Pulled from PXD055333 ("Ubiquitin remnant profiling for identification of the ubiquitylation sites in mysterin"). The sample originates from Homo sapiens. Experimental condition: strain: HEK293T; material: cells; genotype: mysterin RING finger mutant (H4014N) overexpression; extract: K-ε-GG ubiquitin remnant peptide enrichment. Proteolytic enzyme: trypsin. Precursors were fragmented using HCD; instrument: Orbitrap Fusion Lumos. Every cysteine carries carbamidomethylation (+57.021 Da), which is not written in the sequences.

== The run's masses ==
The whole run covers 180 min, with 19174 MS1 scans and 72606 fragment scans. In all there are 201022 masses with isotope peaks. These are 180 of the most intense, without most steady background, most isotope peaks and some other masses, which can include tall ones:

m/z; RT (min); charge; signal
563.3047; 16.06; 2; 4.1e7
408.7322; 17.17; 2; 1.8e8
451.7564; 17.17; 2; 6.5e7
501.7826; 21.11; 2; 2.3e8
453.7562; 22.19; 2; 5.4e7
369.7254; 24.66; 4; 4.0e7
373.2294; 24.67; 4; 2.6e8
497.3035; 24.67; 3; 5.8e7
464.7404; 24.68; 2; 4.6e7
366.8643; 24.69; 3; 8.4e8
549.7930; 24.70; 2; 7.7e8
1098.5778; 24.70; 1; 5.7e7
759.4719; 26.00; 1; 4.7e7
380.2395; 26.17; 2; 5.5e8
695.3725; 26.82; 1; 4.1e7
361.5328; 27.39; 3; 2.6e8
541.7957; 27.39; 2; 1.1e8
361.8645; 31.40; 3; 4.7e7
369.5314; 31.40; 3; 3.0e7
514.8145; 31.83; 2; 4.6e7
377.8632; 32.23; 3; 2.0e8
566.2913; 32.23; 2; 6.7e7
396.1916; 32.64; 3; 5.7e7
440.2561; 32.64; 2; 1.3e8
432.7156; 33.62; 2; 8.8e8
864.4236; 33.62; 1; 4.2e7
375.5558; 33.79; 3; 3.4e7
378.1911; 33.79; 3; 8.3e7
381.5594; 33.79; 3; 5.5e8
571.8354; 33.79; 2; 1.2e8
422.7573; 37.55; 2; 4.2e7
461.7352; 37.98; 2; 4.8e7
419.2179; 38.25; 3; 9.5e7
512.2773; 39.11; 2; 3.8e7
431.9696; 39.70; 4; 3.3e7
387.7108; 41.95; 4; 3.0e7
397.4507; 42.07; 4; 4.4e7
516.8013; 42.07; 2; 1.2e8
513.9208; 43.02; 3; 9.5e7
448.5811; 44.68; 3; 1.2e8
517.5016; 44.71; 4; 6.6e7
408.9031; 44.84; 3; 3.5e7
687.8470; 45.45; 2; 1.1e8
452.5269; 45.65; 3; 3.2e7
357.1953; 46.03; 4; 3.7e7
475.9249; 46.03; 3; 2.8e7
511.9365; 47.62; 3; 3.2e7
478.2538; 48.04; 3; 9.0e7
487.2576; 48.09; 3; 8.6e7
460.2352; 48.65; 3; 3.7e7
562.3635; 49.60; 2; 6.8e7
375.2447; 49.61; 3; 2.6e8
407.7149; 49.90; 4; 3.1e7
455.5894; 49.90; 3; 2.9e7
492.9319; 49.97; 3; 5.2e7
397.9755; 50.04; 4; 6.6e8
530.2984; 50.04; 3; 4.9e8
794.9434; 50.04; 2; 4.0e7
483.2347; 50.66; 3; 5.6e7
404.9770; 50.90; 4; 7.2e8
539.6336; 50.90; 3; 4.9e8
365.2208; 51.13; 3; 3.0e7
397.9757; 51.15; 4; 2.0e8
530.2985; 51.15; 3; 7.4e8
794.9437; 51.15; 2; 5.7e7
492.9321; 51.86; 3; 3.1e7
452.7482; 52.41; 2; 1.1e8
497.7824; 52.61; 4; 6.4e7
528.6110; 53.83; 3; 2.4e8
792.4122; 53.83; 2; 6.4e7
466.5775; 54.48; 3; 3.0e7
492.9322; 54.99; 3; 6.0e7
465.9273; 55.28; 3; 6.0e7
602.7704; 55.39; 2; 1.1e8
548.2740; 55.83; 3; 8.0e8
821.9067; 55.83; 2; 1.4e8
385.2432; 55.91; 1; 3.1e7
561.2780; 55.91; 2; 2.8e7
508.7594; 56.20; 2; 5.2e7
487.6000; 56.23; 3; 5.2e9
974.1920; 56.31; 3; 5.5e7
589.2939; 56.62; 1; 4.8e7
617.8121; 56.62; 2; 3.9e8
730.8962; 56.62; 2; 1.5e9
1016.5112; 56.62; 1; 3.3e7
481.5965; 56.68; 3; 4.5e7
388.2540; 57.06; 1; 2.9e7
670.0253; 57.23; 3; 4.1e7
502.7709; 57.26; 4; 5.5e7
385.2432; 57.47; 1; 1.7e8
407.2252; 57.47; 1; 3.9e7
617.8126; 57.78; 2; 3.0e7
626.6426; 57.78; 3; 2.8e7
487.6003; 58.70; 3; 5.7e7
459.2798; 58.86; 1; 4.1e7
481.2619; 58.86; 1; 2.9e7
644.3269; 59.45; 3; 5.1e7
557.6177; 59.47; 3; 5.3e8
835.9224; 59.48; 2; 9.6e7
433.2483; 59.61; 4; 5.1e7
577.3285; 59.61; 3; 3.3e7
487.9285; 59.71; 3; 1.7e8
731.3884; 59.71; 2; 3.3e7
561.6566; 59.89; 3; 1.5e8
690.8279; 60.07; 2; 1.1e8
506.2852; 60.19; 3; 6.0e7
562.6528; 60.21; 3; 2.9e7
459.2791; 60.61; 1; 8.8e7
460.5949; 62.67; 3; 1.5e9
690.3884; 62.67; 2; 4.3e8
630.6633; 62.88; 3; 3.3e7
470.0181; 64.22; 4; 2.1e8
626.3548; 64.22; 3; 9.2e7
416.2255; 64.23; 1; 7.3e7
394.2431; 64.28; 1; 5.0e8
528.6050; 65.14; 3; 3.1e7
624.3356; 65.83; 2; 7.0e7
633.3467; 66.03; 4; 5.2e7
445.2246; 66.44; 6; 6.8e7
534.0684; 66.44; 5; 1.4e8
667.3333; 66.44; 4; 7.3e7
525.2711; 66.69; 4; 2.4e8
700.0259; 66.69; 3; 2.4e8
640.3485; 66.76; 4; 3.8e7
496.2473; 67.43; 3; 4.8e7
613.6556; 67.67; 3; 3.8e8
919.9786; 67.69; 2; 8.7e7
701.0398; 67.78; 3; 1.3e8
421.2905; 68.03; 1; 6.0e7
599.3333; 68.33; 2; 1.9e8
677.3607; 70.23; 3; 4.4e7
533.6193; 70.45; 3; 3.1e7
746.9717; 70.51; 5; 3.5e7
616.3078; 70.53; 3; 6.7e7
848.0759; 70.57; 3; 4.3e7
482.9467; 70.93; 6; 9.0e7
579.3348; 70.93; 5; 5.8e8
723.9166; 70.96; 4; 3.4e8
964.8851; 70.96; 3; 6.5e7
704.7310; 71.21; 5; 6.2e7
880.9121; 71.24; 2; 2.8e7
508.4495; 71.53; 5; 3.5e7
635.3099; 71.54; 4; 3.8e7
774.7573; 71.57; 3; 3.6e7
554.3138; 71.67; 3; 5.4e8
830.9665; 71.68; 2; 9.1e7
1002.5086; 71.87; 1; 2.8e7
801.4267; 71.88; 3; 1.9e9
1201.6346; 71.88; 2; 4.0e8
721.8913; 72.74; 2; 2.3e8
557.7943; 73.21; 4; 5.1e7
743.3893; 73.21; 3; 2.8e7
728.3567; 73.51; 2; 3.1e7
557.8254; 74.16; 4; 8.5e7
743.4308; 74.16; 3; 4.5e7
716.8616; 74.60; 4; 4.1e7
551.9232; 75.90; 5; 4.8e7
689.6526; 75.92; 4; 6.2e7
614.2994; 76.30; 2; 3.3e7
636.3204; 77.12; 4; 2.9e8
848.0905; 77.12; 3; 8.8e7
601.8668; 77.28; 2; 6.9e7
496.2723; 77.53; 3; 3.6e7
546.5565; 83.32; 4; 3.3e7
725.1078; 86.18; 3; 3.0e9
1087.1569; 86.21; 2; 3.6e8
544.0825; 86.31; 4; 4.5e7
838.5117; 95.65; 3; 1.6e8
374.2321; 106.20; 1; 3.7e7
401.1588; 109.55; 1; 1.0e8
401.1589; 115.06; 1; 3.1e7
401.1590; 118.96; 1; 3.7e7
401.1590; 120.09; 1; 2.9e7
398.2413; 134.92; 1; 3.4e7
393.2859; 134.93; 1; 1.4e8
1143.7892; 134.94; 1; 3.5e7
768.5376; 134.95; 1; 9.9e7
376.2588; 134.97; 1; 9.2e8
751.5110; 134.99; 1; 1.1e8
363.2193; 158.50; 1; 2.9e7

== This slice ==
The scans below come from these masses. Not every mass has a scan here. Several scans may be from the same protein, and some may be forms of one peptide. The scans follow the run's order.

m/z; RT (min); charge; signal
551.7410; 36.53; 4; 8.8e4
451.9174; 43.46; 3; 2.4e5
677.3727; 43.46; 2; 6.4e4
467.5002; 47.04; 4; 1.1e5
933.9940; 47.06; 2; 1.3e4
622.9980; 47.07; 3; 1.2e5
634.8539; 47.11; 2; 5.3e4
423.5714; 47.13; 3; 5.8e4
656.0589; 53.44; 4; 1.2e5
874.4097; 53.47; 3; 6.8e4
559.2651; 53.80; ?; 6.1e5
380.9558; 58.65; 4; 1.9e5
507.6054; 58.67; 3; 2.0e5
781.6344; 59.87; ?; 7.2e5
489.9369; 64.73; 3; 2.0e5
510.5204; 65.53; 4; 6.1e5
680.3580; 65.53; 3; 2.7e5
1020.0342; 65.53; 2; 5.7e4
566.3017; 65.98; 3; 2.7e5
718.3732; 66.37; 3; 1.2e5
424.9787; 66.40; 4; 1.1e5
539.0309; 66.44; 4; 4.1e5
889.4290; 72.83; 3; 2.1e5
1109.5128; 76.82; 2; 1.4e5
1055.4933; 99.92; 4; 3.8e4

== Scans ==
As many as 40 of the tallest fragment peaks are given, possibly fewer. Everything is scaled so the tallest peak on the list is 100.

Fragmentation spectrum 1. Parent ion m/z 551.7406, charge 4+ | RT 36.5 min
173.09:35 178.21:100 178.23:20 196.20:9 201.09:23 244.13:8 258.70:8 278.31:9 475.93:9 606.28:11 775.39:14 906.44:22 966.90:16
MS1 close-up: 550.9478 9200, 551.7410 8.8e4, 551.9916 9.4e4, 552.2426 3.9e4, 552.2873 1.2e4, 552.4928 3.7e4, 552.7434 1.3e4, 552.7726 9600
Assigned peaks: 173.09 -> a2, 201.09 -> b2, 244.13 -> a3, 775.39 -> y5, 906.44 -> y6, 966.90 -> y16^2
Peptide candidates: {"AEASSGDHPTDTEMK(gg)EEQK": "low"}
Source protein: Peptidyl-prolyl cis-trans isomerase FKBP4 (FKBP4, Q02790), if the peptide is right

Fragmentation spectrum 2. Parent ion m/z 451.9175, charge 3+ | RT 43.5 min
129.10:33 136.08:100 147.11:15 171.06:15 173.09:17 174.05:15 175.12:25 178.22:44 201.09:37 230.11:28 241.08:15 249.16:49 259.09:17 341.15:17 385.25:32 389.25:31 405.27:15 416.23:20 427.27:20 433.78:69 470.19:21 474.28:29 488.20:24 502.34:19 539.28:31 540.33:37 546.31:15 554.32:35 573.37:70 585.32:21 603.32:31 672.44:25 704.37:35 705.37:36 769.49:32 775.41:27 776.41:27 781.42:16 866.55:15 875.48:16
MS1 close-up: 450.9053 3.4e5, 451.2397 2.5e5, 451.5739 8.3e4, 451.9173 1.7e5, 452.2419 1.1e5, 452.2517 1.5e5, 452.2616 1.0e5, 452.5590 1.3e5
Assigned peaks: 129.10 -> y1-H2O, 147.11 -> y1, 241.08 -> b2-H2O, 259.09 -> b2, 385.25 -> y6^2, 389.25 -> y2, 427.27 -> internal ALK(gg), 433.78 -> y7^2, 470.19 -> b4-H2O, 488.20 -> b4, 502.34 -> y3, 573.37 -> y4, 672.44 -> y5, 769.49 -> y6, 866.55 -> y7
Peptide candidates: {"EETQPPVALK(gg)K": "high"}
Source protein: SERPINE1 mRNA-binding protein 1 (SERBP1, Q8NC51)

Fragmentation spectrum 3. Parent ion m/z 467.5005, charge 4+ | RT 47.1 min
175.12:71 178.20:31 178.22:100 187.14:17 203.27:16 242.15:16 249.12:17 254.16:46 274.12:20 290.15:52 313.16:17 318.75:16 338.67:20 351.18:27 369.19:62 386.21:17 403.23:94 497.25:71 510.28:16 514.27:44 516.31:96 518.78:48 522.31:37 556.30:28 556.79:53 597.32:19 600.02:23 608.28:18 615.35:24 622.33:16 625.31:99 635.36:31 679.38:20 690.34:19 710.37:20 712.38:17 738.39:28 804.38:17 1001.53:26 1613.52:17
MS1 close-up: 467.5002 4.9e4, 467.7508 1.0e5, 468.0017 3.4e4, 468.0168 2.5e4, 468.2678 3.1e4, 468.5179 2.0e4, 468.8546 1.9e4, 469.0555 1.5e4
Assigned peaks: 175.12 -> y1, 249.12 -> b4^2, 254.16 -> b2, 290.15 -> y2, 313.16 -> b5^2, 351.18 -> b3-H2O, 369.19 -> b3, 403.23 -> y3, 497.25 -> b4, 516.31 -> y4, 556.30 -> y9-H2O^2, 556.79 -> y9-NH3^2, 608.28 -> b5-NH3, 625.31 -> b5, 738.39 -> b6, 1001.53 -> y8
Peptide candidates: {"RPDQQLQGEGK(gg)IIDR": "high"}
Source protein: SERPINE1 mRNA-binding protein 1 (SERBP1, Q8NC51)

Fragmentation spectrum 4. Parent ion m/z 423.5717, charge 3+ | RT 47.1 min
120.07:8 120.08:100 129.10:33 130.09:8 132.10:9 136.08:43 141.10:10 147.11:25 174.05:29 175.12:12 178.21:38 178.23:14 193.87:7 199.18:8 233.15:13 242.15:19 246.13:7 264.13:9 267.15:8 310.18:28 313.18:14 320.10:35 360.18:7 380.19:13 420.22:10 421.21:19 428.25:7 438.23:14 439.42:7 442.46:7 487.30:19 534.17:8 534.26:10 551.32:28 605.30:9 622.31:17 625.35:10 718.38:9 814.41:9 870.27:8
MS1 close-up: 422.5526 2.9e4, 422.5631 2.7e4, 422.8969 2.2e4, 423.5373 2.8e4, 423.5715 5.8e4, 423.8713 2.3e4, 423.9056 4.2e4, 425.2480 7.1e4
Assigned peaks: 129.10 -> y1-H2O, 130.09 -> y1-NH3, 136.08 -> imm Y, 147.11 -> y1, 310.18 -> y2, 421.21 -> y3-NH3, 438.23 -> y3, 534.26 -> b3, 551.32 -> y4, 605.30 -> b4, 718.38 -> b5
Peptide candidates: {"YK(gg)QALLQYK": "high"}
Source protein: Peptidyl-prolyl cis-trans isomerase FKBP4 (FKBP4, Q02790)

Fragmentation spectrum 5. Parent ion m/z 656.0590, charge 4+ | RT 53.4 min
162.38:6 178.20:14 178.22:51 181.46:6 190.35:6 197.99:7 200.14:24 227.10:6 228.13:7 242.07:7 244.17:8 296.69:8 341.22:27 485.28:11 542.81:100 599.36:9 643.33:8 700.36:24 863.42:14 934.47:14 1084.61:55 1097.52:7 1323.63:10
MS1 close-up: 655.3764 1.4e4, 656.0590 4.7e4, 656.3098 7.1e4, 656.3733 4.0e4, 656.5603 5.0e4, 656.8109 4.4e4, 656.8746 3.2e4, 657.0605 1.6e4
Assigned peaks: 244.17 -> y2, 341.22 -> y3, 485.28 -> y5, 643.33 -> y7, 700.36 -> y8, 863.42 -> y9, 934.47 -> y10, 1097.52 -> y11, 1323.63 -> y13
Peptide candidates: {"VGEVCHITCK(gg)PEYAYGSAGSPPK": "fairly high"}
Source protein: Peptidyl-prolyl cis-trans isomerase FKBP4 (FKBP4, Q02790)

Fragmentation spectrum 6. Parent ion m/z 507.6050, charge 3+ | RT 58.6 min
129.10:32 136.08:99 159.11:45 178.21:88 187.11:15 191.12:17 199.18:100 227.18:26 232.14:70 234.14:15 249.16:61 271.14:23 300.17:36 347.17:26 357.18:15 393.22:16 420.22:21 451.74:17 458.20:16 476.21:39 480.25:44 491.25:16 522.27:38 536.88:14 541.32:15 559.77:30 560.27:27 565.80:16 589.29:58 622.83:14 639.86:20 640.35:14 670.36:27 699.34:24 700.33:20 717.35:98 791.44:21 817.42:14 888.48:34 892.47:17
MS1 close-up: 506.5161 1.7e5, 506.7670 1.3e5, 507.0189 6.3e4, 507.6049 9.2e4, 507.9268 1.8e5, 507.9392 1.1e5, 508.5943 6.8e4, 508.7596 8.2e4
Assigned peaks: 129.10 -> y1-H2O, 136.08 -> imm Y, 234.14 -> y2, 249.16 -> a2, 420.22 -> y3, 565.80 -> y8^2, 622.83 -> y9^2, 670.36 -> y5, 817.42 -> y6, 888.48 -> y7
Peptide candidates: {"YLNK(gg)AFHIWSK": "high"}
Source protein: Condensin-2 complex subunit D3 (NCAPD3, P42695)

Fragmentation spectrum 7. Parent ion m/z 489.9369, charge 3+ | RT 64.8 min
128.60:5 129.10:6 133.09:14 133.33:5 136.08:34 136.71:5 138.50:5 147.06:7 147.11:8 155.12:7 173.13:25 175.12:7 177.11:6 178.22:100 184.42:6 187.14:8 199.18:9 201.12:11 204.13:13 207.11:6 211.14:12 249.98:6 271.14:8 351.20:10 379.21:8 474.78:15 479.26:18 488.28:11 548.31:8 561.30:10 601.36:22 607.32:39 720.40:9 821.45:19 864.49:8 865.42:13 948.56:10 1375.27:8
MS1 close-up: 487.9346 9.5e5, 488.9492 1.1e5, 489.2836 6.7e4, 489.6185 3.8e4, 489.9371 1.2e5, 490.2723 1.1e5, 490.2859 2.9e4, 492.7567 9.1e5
Assigned peaks: 129.10 -> y1-H2O, 147.11 -> y1, 173.13 -> a2, 201.12 -> b2, 204.13 -> y2, 351.20 -> y3, 479.26 -> y5, 607.32 -> y7, 720.40 -> y8, 821.45 -> y9
Peptide candidates: {"LSFGK(gg)TLGAGAFGK": "high"}
Source protein: Mast/stem cell growth factor receptor Kit (KIT, P10721)

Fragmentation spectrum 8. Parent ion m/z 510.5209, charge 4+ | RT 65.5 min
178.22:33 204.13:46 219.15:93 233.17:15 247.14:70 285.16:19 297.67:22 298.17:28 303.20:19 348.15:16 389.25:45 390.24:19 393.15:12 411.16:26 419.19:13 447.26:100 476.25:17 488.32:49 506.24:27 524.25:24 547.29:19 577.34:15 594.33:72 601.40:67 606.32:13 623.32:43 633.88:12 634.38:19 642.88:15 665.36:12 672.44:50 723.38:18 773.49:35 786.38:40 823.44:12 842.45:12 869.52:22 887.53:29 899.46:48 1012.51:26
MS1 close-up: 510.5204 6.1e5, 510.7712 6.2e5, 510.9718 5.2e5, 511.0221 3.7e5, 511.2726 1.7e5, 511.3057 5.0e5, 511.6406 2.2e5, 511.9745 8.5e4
Assigned peaks: 204.13 -> y2, 297.67 -> y6^2, 303.20 -> y3, 348.15 -> internal PSY, 393.15 -> b4-H2O, 411.16 -> b4, 419.19 -> internal PSYA, 447.26 -> y5, 476.25 -> internal KPSY, 506.24 -> b5-H2O, 524.25 -> b5, 594.33 -> y6, 623.32 -> b6, 665.36 -> y7, 723.38 -> b13^2, 786.38 -> b7, 899.46 -> b8, 1012.51 -> y10
Peptide candidates: {"GEHSIVYLKPSYAFGSVGK": "high"}
Source protein: Peptidyl-prolyl cis-trans isomerase FKBP4 (FKBP4, Q02790)

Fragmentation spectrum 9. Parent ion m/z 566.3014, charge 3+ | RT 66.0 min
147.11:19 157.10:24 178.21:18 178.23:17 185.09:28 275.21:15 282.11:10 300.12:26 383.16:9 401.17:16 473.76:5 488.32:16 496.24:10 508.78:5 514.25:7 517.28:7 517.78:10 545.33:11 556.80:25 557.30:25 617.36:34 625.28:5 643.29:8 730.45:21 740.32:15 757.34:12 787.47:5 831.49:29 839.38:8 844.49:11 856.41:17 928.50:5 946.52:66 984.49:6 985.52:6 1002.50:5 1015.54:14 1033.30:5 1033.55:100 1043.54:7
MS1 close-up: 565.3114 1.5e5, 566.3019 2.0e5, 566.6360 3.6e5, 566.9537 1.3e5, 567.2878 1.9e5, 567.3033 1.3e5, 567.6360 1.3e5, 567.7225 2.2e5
Assigned peaks: 147.11 -> y1, 545.33 -> y5, 740.32 -> b6, 787.47 -> y6, 844.49 -> y7
Peptide candidates: {"DKFSFDLGK(gg)GEVIK": "fairly high"}
Source protein: Peptidyl-prolyl cis-trans isomerase FKBP4 (FKBP4, Q02790)

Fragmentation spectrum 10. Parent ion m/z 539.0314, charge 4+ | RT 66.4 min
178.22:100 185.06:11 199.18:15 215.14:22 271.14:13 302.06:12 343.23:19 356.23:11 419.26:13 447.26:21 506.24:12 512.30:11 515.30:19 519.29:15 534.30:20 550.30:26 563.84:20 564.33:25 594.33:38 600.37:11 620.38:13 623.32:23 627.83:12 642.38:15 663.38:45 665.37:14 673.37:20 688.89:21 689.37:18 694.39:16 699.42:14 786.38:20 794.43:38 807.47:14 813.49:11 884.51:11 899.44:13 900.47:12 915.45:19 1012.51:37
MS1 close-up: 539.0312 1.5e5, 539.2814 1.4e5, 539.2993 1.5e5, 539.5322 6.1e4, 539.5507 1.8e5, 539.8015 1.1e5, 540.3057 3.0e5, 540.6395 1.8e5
Compared with scan 8, the neutral mass is about 114.04 Da heavier. Recurring here: scan 8's b6, b7, y5, y6, y7 and y10.
Assigned peaks: 447.26 -> y5, 506.24 -> b5-H2O, 519.29 -> internal YLK(gg), 594.33 -> y6, 623.32 -> b6, 627.83 -> y11^2, 665.37 -> y7, 786.38 -> b7, 915.45 -> y9, 1012.51 -> y10
Peptide candidates: {"GEHSIVYLK(gg)PSYAFGSVGK": "fairly high"}
Source protein: Peptidyl-prolyl cis-trans isomerase FKBP4 (FKBP4, Q02790)

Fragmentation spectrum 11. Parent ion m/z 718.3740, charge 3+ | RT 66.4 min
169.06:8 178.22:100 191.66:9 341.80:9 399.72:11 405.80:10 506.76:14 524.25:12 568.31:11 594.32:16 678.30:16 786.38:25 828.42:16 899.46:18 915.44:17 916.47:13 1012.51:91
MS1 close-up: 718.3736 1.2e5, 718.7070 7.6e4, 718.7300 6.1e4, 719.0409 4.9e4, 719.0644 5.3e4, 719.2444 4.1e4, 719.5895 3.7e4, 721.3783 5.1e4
Same neutral mass as scan 10, in a different charge state and at about the same time. Recurring here: scan 10's b7, y6 and y10.
Assigned peaks: 506.76 -> y10^2, 524.25 -> b5, 594.32 -> y6, 786.38 -> b7, 828.42 -> y8, 899.46 -> b8, 1012.51 -> y10
Peptide candidates: {"GEHSIVYLK(gg)PSYAFGSVGK": "fairly high"}
Source protein: Peptidyl-prolyl cis-trans isomerase FKBP4 (FKBP4, Q02790)

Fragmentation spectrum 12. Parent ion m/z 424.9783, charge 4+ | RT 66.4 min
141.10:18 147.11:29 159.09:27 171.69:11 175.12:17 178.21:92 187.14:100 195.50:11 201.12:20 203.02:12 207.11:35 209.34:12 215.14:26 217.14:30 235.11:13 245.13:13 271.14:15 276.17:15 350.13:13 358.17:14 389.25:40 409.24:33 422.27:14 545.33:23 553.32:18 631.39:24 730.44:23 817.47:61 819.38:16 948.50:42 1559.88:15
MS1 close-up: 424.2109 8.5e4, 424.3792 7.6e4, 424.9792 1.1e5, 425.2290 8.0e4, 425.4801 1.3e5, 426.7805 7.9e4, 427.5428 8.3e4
Assigned peaks: 147.11 -> y1, 358.17 -> b2, 422.27 -> y8^2, 545.33 -> y5, 553.32 -> y10^2, 730.44 -> y7
Peptide candidates: {"DK(gg)FSFDLGKGEVIK": "fairly high"}
Source protein: Peptidyl-prolyl cis-trans isomerase FKBP4 (FKBP4, Q02790)

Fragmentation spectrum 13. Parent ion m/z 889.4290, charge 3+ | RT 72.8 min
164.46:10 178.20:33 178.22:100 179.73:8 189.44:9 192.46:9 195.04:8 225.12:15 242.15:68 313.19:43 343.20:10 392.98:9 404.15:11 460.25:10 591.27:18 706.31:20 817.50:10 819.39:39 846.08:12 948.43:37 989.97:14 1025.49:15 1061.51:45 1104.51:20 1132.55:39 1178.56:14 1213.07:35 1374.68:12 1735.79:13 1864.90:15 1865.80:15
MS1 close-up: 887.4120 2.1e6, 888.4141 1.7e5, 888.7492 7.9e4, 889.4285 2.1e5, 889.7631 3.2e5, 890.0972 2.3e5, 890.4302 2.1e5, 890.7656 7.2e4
Assigned peaks: 225.12 -> b2-NH3, 242.15 -> b2, 313.19 -> b3, 343.20 -> internal SAAI, 460.25 -> b4, 591.27 -> y5, 706.31 -> y6, 819.39 -> y7, 948.43 -> y8, 1061.51 -> y9, 1132.55 -> y10, 1178.56 -> b11, 1213.07 -> y21^2, 1374.68 -> y11, 1735.79 -> y14
Peptide candidates: {"LQAFSAAIESCNK(gg)ALELDSNNEK": "high"}
Source protein: Peptidyl-prolyl cis-trans isomerase FKBP4 (FKBP4, Q02790)

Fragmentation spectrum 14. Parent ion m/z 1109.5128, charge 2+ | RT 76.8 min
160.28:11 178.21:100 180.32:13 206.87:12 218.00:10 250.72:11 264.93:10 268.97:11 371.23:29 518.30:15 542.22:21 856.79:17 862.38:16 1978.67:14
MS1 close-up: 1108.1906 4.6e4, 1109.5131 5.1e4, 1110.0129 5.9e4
Assigned peaks: 371.23 -> y4, 518.30 -> y5, 862.38 -> b8
Peptide candidates: {"TDK(gg)SSASAPDVDDPEAFPALA": "low"}
Source protein: SERPINE1 mRNA-binding protein 1 (SERBP1, Q8NC51), if the peptide is right

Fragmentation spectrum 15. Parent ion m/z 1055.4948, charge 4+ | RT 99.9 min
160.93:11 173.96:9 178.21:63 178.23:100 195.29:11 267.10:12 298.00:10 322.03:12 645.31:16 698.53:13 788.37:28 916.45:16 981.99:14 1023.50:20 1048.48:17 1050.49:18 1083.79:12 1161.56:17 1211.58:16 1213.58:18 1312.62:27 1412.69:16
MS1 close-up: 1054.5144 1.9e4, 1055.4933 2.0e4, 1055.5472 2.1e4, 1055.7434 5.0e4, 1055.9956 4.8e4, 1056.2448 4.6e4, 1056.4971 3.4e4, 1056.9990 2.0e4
Assigned peaks: 645.31 -> b11^2, 788.37 -> b7, 1023.50 -> y8, 1048.48 -> b9, 1050.49 -> y18^2, 1161.56 -> b10, 1211.58 -> y10, 1312.62 -> y11
Peptide candidates: {"FRPASDNPYLQLSQEEEDLEMESVVTTSGVMESMK(gg)K": "low"}
Source protein: Isoform 2 of Protein GPR107 (GPR107, Q5VW38-2) (or a close relative), if the peptide is right

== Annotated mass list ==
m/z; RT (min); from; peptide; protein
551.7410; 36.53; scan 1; AEASSGDHPTDTEMK(gg)EEQK (uncertain); FKBP4, if the peptide is right
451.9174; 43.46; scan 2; EETQPPVALK(gg)K; SERBP1
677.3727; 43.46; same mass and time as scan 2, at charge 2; EETQPPVALK(gg)K; SERBP1
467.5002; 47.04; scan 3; RPDQQLQGEGK(gg)IIDR; SERBP1
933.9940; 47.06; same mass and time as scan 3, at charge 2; RPDQQLQGEGK(gg)IIDR; SERBP1
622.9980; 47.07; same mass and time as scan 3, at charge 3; RPDQQLQGEGK(gg)IIDR; SERBP1
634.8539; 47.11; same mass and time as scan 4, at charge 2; YK(gg)QALLQYK; FKBP4
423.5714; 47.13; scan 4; YK(gg)QALLQYK; FKBP4
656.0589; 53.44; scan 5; VGEVCHITCK(gg)PEYAYGSAGSPPK; FKBP4
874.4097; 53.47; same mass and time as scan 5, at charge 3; VGEVCHITCK(gg)PEYAYGSAGSPPK; FKBP4
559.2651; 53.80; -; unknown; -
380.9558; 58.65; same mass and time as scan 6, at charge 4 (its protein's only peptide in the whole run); YLNK(gg)AFHIWSK; NCAPD3 (rests on one peptide)
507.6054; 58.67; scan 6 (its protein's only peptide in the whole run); YLNK(gg)AFHIWSK; NCAPD3 (rests on one peptide)
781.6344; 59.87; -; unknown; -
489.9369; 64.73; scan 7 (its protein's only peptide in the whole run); LSFGK(gg)TLGAGAFGK; KIT (rests on one peptide)
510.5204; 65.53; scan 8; GEHSIVYLKPSYAFGSVGK; FKBP4
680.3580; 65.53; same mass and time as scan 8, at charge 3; GEHSIVYLKPSYAFGSVGK; FKBP4
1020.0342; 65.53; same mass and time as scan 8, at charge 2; GEHSIVYLKPSYAFGSVGK; FKBP4
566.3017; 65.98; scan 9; DKFSFDLGK(gg)GEVIK; FKBP4
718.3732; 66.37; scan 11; GEHSIVYLK(gg)PSYAFGSVGK; FKBP4
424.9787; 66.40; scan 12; DK(gg)FSFDLGKGEVIK; FKBP4
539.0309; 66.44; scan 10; GEHSIVYLK(gg)PSYAFGSVGK; FKBP4
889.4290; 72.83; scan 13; LQAFSAAIESCNK(gg)ALELDSNNEK; FKBP4
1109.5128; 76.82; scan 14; TDK(gg)SSASAPDVDDPEAFPALA (uncertain); SERBP1, if the peptide is right
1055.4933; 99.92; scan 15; FRPASDNPYLQLSQEEEDLEMESVVTTSGVMESMK(gg)K (uncertain); GPR107 (or a close relative), if the peptide is right

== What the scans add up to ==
- Scans 2 and 3: 2 peptides of SERPINE1 mRNA-binding protein 1 (SERBP1, Q8NC51). These scans cover residues 93-103 and 112-126 of its 408 residues. Scan 14 may belong here too.
- Scans 4, 5, 8, 9, 10, 11, 12 and 13: 5 peptides of Peptidyl-prolyl cis-trans isomerase FKBP4 (FKBP4, Q02790). These scans cover residues 75-88, 99-121, 214-232, 286-294 and 332-354 of its 459 residues. Scan 1 may belong here too.